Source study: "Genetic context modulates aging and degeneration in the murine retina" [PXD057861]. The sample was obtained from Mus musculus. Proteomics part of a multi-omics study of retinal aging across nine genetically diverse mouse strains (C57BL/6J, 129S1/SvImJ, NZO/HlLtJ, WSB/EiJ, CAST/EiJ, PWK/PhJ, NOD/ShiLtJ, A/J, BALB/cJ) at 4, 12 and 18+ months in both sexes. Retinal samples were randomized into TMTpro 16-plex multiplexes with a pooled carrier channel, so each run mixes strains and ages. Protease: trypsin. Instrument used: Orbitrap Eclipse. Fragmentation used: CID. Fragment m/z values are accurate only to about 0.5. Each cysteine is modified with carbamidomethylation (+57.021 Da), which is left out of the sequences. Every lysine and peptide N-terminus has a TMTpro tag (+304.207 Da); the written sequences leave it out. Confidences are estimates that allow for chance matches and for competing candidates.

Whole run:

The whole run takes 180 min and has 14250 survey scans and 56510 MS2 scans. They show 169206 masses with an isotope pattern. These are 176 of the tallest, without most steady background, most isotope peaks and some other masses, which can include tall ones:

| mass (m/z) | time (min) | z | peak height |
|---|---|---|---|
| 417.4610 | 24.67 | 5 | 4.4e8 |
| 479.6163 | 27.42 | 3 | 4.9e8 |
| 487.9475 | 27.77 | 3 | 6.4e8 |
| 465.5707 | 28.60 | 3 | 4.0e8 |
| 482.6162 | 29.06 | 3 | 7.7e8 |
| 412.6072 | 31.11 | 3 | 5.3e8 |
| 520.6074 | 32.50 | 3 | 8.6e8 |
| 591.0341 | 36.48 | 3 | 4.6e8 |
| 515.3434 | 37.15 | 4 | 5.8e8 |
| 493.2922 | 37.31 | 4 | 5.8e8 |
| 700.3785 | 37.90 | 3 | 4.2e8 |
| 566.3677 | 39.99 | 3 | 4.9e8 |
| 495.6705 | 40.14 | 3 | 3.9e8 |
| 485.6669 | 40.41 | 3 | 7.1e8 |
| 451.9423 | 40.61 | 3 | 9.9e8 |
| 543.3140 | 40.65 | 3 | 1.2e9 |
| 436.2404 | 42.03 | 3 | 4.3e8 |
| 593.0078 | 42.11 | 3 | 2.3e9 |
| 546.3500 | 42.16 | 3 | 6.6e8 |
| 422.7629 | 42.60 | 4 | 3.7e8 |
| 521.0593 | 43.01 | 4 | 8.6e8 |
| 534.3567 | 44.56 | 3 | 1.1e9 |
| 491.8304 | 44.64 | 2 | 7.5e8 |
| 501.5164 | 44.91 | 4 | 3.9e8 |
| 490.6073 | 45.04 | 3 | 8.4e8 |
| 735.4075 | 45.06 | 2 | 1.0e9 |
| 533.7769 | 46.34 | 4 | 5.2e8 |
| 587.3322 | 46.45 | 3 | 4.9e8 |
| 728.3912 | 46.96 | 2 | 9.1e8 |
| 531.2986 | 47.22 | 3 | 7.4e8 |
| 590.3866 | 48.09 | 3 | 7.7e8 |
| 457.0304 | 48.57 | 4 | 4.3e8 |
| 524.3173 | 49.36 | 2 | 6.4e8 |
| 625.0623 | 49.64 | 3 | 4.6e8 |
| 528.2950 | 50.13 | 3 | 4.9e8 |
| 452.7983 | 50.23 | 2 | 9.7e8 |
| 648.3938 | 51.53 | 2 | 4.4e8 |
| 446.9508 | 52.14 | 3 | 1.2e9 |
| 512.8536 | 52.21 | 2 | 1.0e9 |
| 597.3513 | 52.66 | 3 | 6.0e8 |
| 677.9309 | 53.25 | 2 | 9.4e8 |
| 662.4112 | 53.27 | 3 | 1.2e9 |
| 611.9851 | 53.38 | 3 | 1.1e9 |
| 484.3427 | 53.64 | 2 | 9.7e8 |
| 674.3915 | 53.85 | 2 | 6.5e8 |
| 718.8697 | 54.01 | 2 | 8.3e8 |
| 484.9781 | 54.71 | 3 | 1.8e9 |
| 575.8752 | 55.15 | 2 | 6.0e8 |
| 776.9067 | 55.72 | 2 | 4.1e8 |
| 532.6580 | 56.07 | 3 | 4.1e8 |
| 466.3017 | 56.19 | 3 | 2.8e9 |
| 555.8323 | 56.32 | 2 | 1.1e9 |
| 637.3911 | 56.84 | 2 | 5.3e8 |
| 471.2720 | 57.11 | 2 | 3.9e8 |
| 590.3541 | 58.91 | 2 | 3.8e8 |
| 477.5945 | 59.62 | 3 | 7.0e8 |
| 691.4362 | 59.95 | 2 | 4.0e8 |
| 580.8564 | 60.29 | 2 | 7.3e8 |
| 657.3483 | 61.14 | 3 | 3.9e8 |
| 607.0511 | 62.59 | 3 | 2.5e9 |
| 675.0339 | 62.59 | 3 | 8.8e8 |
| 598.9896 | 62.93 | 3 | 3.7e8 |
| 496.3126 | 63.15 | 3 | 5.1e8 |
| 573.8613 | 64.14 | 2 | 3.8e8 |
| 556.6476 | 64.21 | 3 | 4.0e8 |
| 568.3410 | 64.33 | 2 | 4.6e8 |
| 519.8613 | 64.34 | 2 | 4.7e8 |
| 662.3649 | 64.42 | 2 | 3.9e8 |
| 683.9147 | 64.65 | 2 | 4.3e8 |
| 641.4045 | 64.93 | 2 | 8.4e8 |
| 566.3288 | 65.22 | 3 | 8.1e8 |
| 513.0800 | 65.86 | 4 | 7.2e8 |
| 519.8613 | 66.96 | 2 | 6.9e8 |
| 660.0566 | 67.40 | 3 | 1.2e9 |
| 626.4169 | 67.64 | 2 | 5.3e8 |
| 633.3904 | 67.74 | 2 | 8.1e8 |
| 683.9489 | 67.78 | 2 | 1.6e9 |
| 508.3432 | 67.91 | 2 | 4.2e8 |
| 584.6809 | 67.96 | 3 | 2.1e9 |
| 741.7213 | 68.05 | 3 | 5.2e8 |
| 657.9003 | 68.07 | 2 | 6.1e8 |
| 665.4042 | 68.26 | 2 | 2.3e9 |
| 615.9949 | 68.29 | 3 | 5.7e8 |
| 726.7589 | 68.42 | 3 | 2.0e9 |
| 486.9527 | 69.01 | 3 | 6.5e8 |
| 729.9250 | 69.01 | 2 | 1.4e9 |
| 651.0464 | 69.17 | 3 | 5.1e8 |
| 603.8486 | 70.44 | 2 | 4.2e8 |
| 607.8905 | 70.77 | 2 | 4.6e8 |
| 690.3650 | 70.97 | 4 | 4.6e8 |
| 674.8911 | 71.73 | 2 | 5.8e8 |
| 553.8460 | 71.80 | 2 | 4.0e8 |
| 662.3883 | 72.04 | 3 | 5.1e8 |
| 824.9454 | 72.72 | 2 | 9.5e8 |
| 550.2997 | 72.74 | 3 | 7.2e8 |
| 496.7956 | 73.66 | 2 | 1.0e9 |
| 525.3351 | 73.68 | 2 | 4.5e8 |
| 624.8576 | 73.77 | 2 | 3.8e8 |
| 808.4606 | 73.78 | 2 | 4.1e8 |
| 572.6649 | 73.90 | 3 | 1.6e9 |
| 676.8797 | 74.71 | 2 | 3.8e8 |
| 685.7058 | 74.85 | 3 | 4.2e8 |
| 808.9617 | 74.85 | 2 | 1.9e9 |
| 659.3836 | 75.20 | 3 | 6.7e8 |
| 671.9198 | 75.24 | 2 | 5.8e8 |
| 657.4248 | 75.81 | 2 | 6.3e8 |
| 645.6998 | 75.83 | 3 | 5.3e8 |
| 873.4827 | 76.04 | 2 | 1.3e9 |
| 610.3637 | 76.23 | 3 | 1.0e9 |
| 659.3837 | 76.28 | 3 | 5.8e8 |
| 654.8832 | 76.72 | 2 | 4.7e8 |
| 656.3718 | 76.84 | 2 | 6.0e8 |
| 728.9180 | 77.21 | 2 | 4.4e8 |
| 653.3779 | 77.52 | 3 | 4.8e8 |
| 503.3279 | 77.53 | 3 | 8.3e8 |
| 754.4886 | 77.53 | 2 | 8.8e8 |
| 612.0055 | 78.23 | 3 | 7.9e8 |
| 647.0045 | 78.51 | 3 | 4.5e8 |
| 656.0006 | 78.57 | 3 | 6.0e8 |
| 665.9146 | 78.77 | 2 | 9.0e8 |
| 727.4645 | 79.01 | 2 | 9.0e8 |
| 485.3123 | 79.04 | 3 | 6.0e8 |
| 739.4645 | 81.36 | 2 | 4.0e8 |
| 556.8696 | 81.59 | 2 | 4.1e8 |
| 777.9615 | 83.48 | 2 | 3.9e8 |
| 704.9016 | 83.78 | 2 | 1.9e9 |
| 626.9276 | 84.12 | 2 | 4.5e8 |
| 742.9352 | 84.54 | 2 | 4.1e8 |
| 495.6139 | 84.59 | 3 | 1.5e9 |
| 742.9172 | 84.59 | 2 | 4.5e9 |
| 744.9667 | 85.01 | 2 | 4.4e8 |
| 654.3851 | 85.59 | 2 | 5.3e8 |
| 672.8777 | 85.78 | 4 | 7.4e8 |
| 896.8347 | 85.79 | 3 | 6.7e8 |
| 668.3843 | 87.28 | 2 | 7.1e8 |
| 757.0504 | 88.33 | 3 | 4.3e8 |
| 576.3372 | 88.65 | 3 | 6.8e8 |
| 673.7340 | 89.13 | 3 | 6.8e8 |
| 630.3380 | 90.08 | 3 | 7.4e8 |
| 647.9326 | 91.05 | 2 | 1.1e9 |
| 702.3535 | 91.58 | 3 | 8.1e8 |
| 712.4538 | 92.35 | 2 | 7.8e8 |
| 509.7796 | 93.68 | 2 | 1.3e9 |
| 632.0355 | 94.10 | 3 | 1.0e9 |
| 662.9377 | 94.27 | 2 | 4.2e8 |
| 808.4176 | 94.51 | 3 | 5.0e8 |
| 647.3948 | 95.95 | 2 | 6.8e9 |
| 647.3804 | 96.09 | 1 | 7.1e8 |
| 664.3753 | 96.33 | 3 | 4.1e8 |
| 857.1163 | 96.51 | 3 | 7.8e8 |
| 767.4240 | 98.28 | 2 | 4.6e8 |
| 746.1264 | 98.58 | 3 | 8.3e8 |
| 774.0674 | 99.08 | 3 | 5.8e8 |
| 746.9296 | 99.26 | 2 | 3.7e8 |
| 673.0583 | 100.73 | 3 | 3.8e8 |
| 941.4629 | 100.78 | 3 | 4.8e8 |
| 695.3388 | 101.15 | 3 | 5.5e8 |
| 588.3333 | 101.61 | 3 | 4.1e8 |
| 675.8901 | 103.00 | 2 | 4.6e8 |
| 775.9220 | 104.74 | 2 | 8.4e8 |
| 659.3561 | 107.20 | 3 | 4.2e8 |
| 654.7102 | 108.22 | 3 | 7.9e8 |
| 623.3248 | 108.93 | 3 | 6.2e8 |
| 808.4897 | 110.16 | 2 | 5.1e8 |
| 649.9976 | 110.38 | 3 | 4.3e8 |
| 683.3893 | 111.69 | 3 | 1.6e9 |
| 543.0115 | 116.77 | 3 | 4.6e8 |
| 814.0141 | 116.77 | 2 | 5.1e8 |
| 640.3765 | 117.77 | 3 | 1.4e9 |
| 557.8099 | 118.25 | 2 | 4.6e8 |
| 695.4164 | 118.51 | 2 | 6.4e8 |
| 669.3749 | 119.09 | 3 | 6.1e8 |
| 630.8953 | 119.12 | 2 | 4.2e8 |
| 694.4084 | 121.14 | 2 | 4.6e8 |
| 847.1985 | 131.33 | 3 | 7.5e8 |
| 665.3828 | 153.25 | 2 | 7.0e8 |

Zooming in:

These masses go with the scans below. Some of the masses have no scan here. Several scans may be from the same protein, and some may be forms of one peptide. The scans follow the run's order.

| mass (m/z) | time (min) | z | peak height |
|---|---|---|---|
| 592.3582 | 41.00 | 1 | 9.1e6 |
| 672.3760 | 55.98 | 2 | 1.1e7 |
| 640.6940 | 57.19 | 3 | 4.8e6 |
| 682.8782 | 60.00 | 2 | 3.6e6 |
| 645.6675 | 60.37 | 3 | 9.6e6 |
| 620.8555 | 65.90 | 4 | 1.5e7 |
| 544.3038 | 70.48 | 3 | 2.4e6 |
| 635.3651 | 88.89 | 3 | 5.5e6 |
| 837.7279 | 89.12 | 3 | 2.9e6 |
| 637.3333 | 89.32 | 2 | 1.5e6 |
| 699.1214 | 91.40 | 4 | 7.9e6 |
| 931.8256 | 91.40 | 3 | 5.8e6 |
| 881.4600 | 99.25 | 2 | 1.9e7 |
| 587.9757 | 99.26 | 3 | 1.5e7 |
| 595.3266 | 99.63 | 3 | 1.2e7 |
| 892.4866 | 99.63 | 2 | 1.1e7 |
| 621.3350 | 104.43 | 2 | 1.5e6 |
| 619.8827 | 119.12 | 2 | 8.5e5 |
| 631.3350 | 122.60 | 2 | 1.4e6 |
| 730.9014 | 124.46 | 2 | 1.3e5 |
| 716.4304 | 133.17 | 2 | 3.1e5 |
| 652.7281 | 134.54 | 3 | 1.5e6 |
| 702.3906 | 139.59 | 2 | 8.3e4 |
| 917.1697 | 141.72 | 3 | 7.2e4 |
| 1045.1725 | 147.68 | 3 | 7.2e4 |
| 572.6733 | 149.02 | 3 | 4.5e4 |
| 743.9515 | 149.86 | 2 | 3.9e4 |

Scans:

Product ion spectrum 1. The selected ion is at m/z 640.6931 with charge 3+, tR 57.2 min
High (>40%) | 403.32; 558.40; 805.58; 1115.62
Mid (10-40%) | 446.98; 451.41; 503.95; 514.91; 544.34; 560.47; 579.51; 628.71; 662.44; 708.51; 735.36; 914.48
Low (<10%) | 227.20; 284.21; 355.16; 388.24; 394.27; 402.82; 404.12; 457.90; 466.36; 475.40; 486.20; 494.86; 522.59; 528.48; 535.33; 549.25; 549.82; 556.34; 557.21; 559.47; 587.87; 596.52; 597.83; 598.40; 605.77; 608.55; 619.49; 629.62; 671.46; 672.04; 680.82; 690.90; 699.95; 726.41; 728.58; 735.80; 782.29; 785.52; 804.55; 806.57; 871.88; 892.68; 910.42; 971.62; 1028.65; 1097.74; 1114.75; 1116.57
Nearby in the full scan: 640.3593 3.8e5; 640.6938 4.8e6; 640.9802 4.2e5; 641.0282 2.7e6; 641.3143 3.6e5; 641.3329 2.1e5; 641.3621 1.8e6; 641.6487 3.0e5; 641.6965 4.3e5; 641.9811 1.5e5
Matched peaks: 403.32: y_5++; 805.58: y_5; 1115.62: b_10; 558.40: b_10++; 451.41: y_1; 579.51: y_3; 560.47: b_3; 735.36: b_14++; 514.91: b_9++; 914.48: b_7; 662.44: b_12-H2O++; 446.98: y_6++; 503.95: y_8++; 708.51: y_4; 522.59: y_2; 726.41: b_14-H2O++; 457.90: b_7++; 597.83: b_11-H2O++; 728.58: b_5; 1116.57: b_10 M+1; 699.95: b_13++; 971.62: b_8; 671.46: b_12++; 1028.65: b_9; 690.90: b_13-H2O++; 806.57: y_5 M+1; 475.40: y_7++; 785.52: b_6; 892.68: y_6
Peptide call: AALPAGEGGSPEGAK
Estimated confidence: 0.99

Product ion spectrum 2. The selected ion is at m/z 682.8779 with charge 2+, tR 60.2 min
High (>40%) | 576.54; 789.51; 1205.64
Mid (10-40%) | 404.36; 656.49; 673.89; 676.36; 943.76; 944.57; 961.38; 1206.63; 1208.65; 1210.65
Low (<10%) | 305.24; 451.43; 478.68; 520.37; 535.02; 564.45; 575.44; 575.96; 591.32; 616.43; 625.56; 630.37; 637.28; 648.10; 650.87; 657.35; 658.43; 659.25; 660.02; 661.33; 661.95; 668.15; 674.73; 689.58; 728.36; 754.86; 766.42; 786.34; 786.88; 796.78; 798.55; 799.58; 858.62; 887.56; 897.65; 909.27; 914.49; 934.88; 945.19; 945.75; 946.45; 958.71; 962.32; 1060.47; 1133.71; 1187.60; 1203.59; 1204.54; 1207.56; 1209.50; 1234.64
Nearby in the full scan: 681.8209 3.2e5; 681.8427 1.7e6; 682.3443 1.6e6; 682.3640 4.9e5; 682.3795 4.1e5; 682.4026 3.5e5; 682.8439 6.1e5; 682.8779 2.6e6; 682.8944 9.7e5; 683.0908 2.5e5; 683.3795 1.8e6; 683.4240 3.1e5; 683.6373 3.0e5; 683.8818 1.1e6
Matched peaks: 789.51: y_7; 576.54: b_3; 961.38: y_9; 404.36: b_1; 676.36: y_6; 673.89: precursor-H2O++; 658.43: y_6-H2O; 962.32: y_9 M+1; 689.58: b_4; 887.56: y_8-NH3
Peptide call: VGDLPPGSYR
Estimated confidence: 0.90

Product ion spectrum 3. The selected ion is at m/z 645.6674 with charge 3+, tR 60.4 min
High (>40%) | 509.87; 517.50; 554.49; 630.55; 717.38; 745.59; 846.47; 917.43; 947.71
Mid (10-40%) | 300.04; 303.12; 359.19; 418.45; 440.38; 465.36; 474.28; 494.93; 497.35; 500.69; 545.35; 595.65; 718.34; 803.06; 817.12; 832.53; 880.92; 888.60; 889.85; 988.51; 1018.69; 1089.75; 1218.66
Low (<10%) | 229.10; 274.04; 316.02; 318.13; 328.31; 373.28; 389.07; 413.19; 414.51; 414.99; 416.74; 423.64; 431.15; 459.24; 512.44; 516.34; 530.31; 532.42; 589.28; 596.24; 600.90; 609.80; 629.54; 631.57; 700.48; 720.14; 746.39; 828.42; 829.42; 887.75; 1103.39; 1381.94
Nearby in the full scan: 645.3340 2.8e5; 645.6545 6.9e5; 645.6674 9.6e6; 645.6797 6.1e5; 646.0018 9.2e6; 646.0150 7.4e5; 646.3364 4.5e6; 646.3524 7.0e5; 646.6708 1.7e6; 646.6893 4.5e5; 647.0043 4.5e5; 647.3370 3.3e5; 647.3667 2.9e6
Matched peaks: 554.49: y_5; 717.38: y_6; 846.47: y_7; 509.87: b_7++; 517.50: b_2; 745.59: b_4; 947.71: b_6; 917.43: y_8; 630.55: b_3; 545.35: b_8++; 1018.69: b_7; 880.92: b_14++; 817.12: b_13++; 418.45: b_1; 497.35: y_4; 1218.66: b_9; 494.93: y_9++; 1089.75: b_8; 595.65: y_11++; 359.19: y_6++; 718.34: y_6 M+1; 440.38: y_3; 832.53: b_5; 988.51: y_9; 609.80: b_9++; 459.24: y_8++; 828.42: y_7-H2O; 700.48: y_6-NH3; 631.57: b_3 M+1; 720.14: b_11++; 746.39: b_4 M+1; 600.90: b_9-H2O++; 1381.94: b_10; 414.99: y_7-H2O++
Peptide call: IVLDSDAAEYGGHQR
Estimated confidence: 0.99

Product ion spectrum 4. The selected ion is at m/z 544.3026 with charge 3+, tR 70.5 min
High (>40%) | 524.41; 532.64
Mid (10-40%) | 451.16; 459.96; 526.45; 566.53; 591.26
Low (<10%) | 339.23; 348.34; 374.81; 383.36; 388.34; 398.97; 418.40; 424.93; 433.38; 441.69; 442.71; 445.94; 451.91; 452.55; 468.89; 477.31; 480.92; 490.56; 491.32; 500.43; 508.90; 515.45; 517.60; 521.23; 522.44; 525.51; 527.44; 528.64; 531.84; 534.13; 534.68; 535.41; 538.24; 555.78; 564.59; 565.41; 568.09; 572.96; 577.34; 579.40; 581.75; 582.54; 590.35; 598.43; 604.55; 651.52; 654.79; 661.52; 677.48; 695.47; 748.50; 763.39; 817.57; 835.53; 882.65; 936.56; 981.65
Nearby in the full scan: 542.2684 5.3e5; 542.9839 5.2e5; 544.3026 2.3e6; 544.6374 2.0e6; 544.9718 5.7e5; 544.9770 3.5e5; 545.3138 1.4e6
Matched peaks: 524.41: b_7-H2O++; 566.53: y_2; 591.26: b_8++; 459.96: b_6-H2O++; 695.47: y_3; 468.89: b_6++; 418.40: b_1; 835.53: b_5; 748.50: b_4; 398.97: y_4++; 936.56: b_6; 677.48: y_3-H2O; 348.34: y_3++
Peptide call: IWGSSTEDK
Estimated confidence: 0.99

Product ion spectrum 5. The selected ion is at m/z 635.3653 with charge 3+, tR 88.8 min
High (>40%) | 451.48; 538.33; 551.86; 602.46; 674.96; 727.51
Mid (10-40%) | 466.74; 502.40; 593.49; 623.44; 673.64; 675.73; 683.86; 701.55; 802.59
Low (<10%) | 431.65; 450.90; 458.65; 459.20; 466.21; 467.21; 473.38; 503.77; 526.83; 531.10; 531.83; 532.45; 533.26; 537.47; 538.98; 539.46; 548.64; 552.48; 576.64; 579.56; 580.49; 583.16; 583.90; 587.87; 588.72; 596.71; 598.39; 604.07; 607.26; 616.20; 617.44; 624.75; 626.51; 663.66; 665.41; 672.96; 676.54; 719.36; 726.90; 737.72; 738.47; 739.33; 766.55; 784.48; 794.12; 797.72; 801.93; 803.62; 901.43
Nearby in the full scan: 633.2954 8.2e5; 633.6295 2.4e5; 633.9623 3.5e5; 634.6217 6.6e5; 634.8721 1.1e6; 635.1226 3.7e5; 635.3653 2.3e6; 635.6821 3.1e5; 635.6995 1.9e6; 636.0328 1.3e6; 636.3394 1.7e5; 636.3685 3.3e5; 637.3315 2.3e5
Matched peaks: 674.96: b_11-H2O++; 727.51: b_12++; 602.46: b_10++; 538.33: y_2; 451.48: y_1; 551.86: b_9++; 502.40: b_8++; 802.59: y_4; 701.55: y_3; 593.49: b_10-H2O++; 683.86: b_11++; 466.74: b_7++; 803.62: y_4 M+1; 473.38: b_2
Peptide call: APSMVAAAVTYSK
Estimated confidence: 0.98

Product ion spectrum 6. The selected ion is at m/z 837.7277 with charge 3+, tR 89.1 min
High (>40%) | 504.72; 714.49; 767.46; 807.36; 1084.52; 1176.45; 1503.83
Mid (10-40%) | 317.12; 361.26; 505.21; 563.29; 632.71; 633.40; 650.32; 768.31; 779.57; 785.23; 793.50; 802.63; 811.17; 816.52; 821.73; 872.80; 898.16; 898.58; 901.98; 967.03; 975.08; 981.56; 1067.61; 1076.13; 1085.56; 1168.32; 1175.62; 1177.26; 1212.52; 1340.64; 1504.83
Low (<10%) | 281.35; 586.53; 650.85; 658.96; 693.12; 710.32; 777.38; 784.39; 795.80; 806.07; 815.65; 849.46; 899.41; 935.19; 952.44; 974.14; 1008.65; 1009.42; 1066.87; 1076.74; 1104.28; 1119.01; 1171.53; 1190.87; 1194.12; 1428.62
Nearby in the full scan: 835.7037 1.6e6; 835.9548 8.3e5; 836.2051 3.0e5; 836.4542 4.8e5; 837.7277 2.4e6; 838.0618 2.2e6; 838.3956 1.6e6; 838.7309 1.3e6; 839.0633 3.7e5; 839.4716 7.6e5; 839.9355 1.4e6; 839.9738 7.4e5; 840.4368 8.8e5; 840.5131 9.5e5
Matched peaks: 714.49: b_9++; 807.36: b_10++; 767.46: y_7; 504.72: b_6++; 1503.83: y_12; 1084.52: y_9; 898.58: y_8; 1076.13: b_15++; 872.80: b_11++; 975.08: b_13++; 361.26: y_3; 633.40: b_3; 768.31: y_7 M+1; 650.32: b_8++; 1212.52: y_10; 317.12: b_3++; 563.29: y_5; 779.57: b_4-NH3; 1085.56: y_9 M+1; 1504.83: y_12 M+1; 1340.64: y_11; 899.41: y_8 M+1; 586.53: b_7++; 1008.65: b_6; 849.46: y_14-H2O++; 710.32: y_6; 1171.53: b_7
Peptide call: RGDYPDYQQWMGFSDSVR
Estimated confidence: 0.99

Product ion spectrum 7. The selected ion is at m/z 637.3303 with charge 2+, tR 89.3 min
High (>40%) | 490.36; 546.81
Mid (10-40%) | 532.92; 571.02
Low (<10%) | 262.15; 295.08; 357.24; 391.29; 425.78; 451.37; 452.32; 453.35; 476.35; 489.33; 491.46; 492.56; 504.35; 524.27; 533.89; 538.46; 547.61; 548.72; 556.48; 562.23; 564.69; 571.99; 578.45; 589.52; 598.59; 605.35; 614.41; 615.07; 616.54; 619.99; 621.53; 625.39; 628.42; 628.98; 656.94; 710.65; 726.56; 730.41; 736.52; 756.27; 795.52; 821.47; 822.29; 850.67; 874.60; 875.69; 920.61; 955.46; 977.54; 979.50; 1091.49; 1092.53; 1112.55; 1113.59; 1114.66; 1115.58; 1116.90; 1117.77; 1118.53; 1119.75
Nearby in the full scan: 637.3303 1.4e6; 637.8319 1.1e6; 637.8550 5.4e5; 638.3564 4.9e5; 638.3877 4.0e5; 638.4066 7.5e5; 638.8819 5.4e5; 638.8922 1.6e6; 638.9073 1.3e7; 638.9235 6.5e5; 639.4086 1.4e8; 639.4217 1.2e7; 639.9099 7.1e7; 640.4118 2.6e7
Matched peaks: 490.36: b_5++; 546.81: b_6++; 736.52: b_3; 589.52: b_2; 628.42: precursor-H2O++; 538.46: y_4; 850.67: b_4; 979.50: b_5; 1092.53: b_6; 295.08: y_2
Peptide call: FHFNEIY
Estimated confidence: 0.95

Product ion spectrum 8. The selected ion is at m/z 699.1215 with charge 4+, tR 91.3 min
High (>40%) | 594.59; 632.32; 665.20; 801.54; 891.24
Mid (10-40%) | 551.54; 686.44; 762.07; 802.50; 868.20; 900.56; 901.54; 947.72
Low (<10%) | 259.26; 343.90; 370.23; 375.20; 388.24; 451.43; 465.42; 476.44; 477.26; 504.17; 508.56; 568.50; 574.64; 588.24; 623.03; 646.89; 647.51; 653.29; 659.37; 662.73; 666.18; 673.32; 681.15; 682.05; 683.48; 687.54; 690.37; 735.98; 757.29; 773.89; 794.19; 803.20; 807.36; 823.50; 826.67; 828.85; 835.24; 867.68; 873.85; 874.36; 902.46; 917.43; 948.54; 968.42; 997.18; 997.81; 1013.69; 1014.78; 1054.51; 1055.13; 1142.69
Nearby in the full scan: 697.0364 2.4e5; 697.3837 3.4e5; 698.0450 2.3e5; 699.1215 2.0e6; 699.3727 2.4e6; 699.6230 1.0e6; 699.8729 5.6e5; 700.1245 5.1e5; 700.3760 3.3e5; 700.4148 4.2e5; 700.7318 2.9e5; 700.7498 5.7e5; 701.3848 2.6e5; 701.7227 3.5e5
Matched peaks: 891.24: b_10++; 801.54: y_7; 686.44: y_6; 947.72: b_11++; 900.56: y_8; 802.50: y_7 M+1; 901.54: y_8 M+1; 762.07: b_8++; 687.54: y_6 M+1; 343.90: y_6++; 997.18: b_12++; 826.67: b_9++; 476.44: y_4; 1013.69: y_9; 375.20: y_3; 1014.78: y_9 M+1; 1142.69: y_10
Peptide call: GDPKEEEEEELVDPLTTVR
Estimated confidence: 0.99

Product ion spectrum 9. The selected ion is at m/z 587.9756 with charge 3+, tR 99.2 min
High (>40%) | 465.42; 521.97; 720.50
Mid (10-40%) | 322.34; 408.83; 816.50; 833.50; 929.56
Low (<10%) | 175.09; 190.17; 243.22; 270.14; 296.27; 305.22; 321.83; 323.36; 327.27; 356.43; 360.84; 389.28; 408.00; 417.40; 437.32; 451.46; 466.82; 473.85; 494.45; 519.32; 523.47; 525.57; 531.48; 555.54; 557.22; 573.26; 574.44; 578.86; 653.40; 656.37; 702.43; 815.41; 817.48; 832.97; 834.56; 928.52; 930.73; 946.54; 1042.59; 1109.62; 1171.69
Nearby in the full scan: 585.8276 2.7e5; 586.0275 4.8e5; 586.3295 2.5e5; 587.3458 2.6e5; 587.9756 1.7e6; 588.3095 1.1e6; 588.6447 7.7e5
Matched peaks: 521.97: b_6++; 465.42: b_5++ or y_8-NH3++; 720.50: y_6; 322.34: y_2; 816.50: b_4; 833.50: y_7; 929.56: b_5; 653.40: b_3; 296.27: y_5++; 1171.69: b_7; 417.40: y_7++; 574.44: y_5-NH3; 834.56: y_7 M+1; 946.54: y_8; 1042.59: b_6; 473.85: y_8++; 494.45: y_4; 815.41: y_7-H2O; 555.54: y_9++; 930.73: b_5 M+1; 817.48: b_4 M+1; 1109.62: y_9
Peptide call: GYQYLLEPGDFR
Estimated confidence: 0.99

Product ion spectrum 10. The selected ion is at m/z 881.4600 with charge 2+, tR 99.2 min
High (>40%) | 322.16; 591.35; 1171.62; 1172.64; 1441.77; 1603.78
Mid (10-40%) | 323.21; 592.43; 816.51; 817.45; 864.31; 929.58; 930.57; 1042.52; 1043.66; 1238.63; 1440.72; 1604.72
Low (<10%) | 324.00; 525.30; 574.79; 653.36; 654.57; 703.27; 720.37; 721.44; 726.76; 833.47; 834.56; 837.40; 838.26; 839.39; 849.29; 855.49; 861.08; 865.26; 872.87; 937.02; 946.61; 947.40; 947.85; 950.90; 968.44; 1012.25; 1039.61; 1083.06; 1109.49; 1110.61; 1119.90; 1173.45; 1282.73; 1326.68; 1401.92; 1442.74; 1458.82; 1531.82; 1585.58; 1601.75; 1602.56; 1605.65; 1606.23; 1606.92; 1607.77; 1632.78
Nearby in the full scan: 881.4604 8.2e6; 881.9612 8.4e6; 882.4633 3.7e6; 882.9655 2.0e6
The same neutral mass as scan 9, at another charge and at about the same time. The peaks in common include that scan's b_5, b_6, b_7, y_2, y_6, y_7, y_8 and y_9.
Matched peaks: 322.16: y_2; 591.35: y_5; 1171.62: b_7; 929.58: b_5; 1440.72: b_10; 1042.52: b_6; 816.51: b_4; 930.57: b_5 M+1; 817.45: b_4 M+1; 946.61: y_8; 653.36: b_3; 833.47: y_7; 1109.49: y_9; 525.30: b_2; 720.37: y_6; 703.27: y_6-NH3
Peptide call: GYQYLLEPGDFR
Estimated confidence: 0.99

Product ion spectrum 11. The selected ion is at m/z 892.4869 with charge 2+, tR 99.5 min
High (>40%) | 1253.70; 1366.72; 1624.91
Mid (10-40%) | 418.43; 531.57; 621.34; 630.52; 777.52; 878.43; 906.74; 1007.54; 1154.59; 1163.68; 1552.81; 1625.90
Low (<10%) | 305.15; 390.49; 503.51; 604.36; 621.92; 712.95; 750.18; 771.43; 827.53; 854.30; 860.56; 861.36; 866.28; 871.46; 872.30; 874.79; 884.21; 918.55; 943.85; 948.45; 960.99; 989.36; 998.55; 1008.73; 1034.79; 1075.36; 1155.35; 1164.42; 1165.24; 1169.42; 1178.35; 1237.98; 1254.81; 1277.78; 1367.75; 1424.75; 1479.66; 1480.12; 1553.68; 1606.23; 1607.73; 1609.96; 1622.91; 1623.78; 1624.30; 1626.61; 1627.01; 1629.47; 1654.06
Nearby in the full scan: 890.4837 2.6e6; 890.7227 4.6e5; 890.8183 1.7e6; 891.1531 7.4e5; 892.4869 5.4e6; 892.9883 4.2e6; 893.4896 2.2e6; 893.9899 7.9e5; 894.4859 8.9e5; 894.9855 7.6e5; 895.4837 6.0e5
Matched peaks: 1253.70: y_10; 1366.72: y_11; 1154.59: y_9; 531.57: b_2; 418.43: b_1; 630.52: b_3; 1163.68: b_7; 878.43: y_7; 621.34: y_5; 906.74: b_5; 777.52: b_4; 1007.54: y_8; 1552.81: b_10; 1254.81: y_10 M+1; 390.49: a_1; 860.56: y_7-H2O; 1277.78: b_8; 1424.75: b_9; 1553.68: b_10 M+1; 1367.75: y_11 M+1; 1034.79: b_6; 1008.73: y_8 M+1; 503.51: a_2; 604.36: y_5-NH3; 1609.96: b_11
Peptide call: LIVFEQENFQGR
Estimated confidence: 0.99

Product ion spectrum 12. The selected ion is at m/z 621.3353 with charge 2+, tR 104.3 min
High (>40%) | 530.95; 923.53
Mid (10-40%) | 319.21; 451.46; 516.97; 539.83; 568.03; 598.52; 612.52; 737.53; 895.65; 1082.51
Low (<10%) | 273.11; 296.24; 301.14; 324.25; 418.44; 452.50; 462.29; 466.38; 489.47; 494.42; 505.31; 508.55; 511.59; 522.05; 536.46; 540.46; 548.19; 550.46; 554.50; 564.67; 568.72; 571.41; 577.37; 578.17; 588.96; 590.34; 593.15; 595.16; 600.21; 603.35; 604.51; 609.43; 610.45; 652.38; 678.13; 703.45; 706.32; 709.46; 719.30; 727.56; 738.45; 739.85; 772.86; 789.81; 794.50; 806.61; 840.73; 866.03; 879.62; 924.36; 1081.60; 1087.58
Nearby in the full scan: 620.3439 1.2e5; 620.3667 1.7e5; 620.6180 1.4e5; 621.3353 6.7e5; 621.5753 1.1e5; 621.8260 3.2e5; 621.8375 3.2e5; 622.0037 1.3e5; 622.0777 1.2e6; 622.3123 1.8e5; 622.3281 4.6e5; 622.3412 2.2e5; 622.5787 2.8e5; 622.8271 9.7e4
Matched peaks: 923.53: b_5; 530.95: b_6++; 737.53: b_4; 612.52: precursor-H2O++; 319.21: y_2; 895.65: a_5; 505.31: y_3; 590.34: b_3; 301.14: y_2-H2O; 924.36: b_5 M+1; 418.44: b_1; 489.47: b_2; 652.38: y_4; 738.45: b_4 M+1
Peptide call: LATFWHY
Estimated confidence: 0.99

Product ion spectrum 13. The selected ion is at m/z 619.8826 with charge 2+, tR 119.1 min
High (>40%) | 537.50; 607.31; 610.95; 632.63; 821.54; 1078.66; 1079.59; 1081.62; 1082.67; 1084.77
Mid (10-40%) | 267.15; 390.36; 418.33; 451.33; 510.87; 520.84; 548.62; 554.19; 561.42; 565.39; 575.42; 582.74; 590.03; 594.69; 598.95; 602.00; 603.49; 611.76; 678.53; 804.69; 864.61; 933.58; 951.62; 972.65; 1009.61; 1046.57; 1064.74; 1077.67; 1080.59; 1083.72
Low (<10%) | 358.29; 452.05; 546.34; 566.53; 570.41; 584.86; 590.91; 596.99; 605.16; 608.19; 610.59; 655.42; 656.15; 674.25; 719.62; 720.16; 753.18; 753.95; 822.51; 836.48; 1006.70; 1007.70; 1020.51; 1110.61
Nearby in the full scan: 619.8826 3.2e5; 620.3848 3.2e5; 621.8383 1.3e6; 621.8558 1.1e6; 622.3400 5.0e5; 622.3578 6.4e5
Matched peaks: 537.50: a_2; 610.95: precursor-H2O++; 821.54: y_6; 418.33: b_1; 565.39: b_2; 864.61: b_4; 678.53: b_3; 951.62: b_5; 561.42: y_4; 933.58: b_5-H2O; 1064.74: b_6; 390.36: a_1; 566.53: b_2 M+1; 358.29: y_3-NH3; 822.51: y_6 M+1
Peptide call: IFLWSLR
Estimated confidence: 0.85
Also possible: LFLWSLR 0.10
Mass alone cannot separate the I and L versions.

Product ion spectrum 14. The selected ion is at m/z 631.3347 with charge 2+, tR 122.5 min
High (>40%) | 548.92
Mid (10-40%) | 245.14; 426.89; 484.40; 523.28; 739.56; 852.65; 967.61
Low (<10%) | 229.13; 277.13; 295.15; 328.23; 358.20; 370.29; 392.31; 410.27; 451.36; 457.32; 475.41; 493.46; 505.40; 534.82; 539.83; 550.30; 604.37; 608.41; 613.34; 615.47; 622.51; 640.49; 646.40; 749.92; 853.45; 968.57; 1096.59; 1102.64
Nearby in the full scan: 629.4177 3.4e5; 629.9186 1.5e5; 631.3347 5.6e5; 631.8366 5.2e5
Matched peaks: 852.65: b_5; 739.56: b_4; 967.61: b_6; 523.28: y_4; 640.49: b_3; 410.27: y_3; 1096.59: b_7; 277.13: y_2-H2O; 505.40: y_4-H2O; 295.15: y_2; 392.31: b_1; 475.41: b_2-H2O; 604.37: y_5-H2O; 968.57: b_6 M+1
Peptide call: STFVLDEF
Estimated confidence: 0.99

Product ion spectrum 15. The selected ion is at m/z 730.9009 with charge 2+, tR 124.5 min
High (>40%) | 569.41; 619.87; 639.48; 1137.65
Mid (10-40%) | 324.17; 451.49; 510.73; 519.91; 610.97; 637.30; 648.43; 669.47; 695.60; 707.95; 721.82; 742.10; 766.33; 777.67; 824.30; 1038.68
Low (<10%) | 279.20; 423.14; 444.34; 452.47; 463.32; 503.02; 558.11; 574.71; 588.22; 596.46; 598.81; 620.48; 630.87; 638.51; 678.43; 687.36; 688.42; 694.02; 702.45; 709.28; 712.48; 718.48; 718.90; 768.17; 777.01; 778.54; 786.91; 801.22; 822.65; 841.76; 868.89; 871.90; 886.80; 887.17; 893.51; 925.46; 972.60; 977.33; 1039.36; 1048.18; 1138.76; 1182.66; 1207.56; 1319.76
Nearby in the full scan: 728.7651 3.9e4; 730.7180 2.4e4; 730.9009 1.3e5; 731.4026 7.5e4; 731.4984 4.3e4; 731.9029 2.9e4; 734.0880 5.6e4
Matched peaks: 1137.65: b_8; 324.17: y_3; 1038.68: b_7; 637.30: y_6; 824.30: b_5; 721.82: precursor-H2O++; 925.46: b_6; 423.14: y_4; 709.28: b_4; 1138.76: b_8 M+1; 972.60: y_9
Peptide call: ALYGDTLVTGF
Estimated confidence: 0.99

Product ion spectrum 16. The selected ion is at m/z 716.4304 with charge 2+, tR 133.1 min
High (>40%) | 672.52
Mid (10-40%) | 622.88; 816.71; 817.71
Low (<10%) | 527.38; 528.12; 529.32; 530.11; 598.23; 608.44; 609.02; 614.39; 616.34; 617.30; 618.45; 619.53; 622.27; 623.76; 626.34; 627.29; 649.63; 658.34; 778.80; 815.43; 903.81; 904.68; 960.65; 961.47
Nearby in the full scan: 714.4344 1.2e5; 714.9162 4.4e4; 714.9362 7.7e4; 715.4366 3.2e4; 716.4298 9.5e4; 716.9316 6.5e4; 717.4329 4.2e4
Matched peaks: 816.71: b_5; 616.34: y_6; 618.45: b_3; 903.81: b_6; 960.65: b_7
Peptide call: SLIVVSGPWVA
Estimated confidence: 0.80

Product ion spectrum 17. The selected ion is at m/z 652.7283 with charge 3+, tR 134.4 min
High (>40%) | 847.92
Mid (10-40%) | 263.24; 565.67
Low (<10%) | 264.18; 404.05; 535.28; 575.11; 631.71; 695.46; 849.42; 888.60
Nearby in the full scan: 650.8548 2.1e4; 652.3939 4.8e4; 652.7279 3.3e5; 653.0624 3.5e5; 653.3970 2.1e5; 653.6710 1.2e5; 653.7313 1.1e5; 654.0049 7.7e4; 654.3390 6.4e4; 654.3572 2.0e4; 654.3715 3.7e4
Matched peaks: 847.92: b_9++; 565.67: b_7-H2O++ or b_9+++; 263.24: y_2; 631.71: b_8++; 888.60: b_5; 695.46: y_3
Peptide call: LLEIDPYLKPF
Estimated confidence: 0.80

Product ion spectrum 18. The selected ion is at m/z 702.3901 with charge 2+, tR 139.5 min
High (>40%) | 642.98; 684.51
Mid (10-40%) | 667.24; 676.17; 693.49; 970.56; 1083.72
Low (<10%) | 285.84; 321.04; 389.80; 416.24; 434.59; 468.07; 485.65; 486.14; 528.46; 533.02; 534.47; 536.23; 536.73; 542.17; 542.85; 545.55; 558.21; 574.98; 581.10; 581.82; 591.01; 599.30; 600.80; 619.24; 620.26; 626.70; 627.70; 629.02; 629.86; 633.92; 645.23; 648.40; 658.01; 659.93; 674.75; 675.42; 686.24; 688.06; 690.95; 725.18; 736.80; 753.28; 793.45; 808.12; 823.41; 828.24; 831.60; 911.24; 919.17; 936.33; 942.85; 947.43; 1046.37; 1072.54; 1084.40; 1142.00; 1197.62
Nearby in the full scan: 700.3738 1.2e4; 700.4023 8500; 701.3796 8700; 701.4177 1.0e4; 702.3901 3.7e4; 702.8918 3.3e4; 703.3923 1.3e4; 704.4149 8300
Matched peaks: 693.49: precursor-H2O++; 1083.72: b_6; 970.56: b_5; 676.17: y_6-H2O; 416.24: y_4-H2O; 321.04: y_3; 1197.62: b_7
Peptide call: YIELFLNST
Estimated confidence: 0.99

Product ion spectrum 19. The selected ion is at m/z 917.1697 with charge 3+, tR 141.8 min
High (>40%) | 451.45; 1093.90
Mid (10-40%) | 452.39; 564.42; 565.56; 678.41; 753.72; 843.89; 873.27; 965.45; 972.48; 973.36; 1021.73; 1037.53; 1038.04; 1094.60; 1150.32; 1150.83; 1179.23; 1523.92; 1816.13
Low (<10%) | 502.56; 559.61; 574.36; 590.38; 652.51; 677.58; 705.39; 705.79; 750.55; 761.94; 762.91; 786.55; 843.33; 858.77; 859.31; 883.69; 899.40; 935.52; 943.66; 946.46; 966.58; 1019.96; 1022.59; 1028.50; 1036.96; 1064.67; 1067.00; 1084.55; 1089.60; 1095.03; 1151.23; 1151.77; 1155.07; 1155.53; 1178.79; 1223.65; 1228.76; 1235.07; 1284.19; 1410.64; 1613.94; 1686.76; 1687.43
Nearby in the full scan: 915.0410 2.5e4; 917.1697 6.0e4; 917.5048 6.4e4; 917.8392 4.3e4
Matched peaks: 1093.90: b_16++; 451.45: y_1; 1150.32: b_17++; 972.48: b_14++; 564.42: y_2; 1021.73: b_7; 843.89: b_12++; 452.39: y_1 M+1; 565.56: y_2 M+1; 1036.96: b_15++; 899.40: b_13-H2O++; 677.58: y_3; 935.52: y_5; 1223.65: b_9; 1022.59: b_7 M+1; 761.94: b_11++; 574.36: b_3; 705.39: b_10++; 1064.67: y_6; 1084.55: b_16-H2O++
Peptide call: GVIYNGLSDWLYEEEILK
Estimated confidence: 0.90

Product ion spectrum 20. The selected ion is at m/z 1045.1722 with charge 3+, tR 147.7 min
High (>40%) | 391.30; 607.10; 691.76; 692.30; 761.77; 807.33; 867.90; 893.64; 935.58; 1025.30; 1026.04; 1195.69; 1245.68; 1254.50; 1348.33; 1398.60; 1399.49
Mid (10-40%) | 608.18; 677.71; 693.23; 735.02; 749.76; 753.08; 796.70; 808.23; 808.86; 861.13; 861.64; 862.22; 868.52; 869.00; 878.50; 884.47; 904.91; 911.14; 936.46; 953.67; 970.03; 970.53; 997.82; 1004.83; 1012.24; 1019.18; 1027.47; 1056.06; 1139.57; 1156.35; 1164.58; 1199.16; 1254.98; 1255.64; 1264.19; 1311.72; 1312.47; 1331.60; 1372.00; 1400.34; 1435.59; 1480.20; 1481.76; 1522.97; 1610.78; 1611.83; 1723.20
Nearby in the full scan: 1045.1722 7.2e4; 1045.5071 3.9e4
Matched peaks: 807.33: y_7; 867.90: y_15++; 761.77: y_13++; 1398.60: b_10; 391.30: y_3; 1195.69: y_10; 607.10: y_5; 1399.49: b_10 M+1; 935.58: y_8; 1139.57: b_7; 997.82: y_18++; 1311.72: b_9; 861.64: b_5; 753.08: y_13-H2O++; 1611.83: b_12 M+1; 1372.00: b_22++; 1610.78: b_12; 936.46: y_8 M+1; 1522.97: y_13; 808.23: y_7 M+1
Peptide call: VWSALYDGDSPDPETFLQSLSEESR picked at isotope +1
Estimated confidence: 0.90

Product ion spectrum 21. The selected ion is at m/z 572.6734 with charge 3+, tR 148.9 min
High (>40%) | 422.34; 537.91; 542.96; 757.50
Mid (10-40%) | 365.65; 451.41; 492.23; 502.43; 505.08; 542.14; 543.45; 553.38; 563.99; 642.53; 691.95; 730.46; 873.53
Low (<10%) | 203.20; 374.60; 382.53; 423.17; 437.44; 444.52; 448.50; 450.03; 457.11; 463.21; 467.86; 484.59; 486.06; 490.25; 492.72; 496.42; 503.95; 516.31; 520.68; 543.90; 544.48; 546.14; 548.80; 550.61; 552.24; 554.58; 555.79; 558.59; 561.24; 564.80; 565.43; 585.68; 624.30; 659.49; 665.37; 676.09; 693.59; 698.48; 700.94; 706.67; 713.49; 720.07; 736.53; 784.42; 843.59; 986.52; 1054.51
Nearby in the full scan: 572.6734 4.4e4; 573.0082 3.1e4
Matched peaks: 757.50: b_13++; 537.91: b_8++; 422.34: b_6++; 642.53: y_7; 502.43: b_7++; 691.95: b_12-H2O++; 730.46: b_5; 873.53: y_9; 713.49: y_8; 986.52: y_10; 700.94: b_12++; 203.20: y_2; 659.49: b_4; 843.59: b_6
Peptide call: GLIAAICAGPTALLA
Estimated confidence: 0.90

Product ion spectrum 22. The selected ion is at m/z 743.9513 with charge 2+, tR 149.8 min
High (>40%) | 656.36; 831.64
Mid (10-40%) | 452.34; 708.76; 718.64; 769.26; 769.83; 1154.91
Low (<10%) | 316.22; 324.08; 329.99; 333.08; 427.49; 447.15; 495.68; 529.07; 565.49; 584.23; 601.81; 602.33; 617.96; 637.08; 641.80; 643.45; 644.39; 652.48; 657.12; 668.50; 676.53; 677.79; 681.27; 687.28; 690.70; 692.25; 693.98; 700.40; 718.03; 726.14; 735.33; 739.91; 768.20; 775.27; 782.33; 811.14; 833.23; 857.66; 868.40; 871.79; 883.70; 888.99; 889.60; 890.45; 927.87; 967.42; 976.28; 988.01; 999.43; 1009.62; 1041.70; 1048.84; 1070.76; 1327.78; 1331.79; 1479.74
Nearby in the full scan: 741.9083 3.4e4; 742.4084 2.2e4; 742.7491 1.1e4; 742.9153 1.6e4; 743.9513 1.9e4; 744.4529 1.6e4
Matched peaks: 831.64: b_5; 656.36: y_5; 1154.91: b_8; 718.64: b_4; 769.26: y_6; 1041.70: b_7; 602.33: b_3-NH3; 700.40: b_4-H2O; 333.08: y_2; 316.22: y_2-NH3
Peptide call: SQVVIPILQW
Estimated confidence: 0.99

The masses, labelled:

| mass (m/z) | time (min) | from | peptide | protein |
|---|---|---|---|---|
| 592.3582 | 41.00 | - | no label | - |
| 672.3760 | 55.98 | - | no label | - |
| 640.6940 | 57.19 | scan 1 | AALPAGEGGSPEGAK | Amph |
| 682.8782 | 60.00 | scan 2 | VGDLPPGSYR | Crybb1 |
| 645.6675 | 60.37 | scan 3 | IVLDSDAAEYGGHQR | Gbe1 |
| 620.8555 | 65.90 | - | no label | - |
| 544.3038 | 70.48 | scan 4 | IWGSSTEDK | Pcif1 |
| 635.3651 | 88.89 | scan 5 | APSMVAAAVTYSK | Atp5mg |
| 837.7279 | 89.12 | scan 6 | RGDYPDYQQWMGFSDSVR | Crygd (or a close relative) |
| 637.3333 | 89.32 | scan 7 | FHFNEIY | Crygd |
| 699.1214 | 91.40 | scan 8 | GDPKEEEEEELVDPLTTVR | Uqcrh |
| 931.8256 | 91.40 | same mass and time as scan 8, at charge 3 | GDPKEEEEEELVDPLTTVR | Uqcrh |
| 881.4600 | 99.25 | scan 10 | GYQYLLEPGDFR | Crybb1 |
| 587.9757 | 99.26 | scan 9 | GYQYLLEPGDFR | Crybb1 |
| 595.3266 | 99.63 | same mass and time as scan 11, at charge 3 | LIVFEQENFQGR | Crybb1 |
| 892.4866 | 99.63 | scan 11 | LIVFEQENFQGR | Crybb1 |
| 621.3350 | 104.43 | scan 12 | LATFWHY | Atp5mg |
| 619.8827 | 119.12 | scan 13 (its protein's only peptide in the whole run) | IFLWSLR | Fhip1a (or a close relative) (rests on one peptide) |
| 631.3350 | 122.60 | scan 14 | STFVLDEF | Eef1g |
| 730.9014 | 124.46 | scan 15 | ALYGDTLVTGF | Mccc2 |
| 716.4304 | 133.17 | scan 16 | SLIVVSGPWVA (uncertain) | Crybb1, if the peptide is right |
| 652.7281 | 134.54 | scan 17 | LLEIDPYLKPF (uncertain) | Gbe1, if the peptide is right |
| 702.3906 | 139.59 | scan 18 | YIELFLNST | Hnrnpf |
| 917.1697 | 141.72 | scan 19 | GVIYNGLSDWLYEEEILK | Dpp6 |
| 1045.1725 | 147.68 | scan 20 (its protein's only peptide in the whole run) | VWSALYDGDSPDPETFLQSLSEESR picked at isotope +1 | Fhip1a (rests on one peptide) |
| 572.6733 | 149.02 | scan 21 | GLIAAICAGPTALLA | Park7 |
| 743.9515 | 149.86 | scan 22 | SQVVIPILQW | Tnpo3 |

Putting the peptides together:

- Scans 2, 9, 10 and 11: 3 peptides of Beta-crystallin B1 (Crybb1, Q9WVJ5). These scans cover residues 49-70 and 201-212 of its 250 residues. Scan 16 may belong here too.
- Scans 5 and 12: 2 peptides of ATP synthase F(0) complex subunit g, mitochondrial (Atp5mg, Q9CPQ8). These scans cover residues 12-24 and 27-33 of its 103 residues.
- Scans 6 and 7: 2 peptides of Gamma-crystallin D (Crygd, P04342). These scans cover residues 60-77 and 116-122 of its 174 residues. 1 of the peptides could also come from a close relative.
- Scans 13 and 20: 2 peptides of FHF complex subunit HOOK-interacting protein 1A (Fhip1a, Q505K2). These scans cover residues 101-107 and 532-556 of its 1081 residues. 1 of the peptides could also come from a close relative.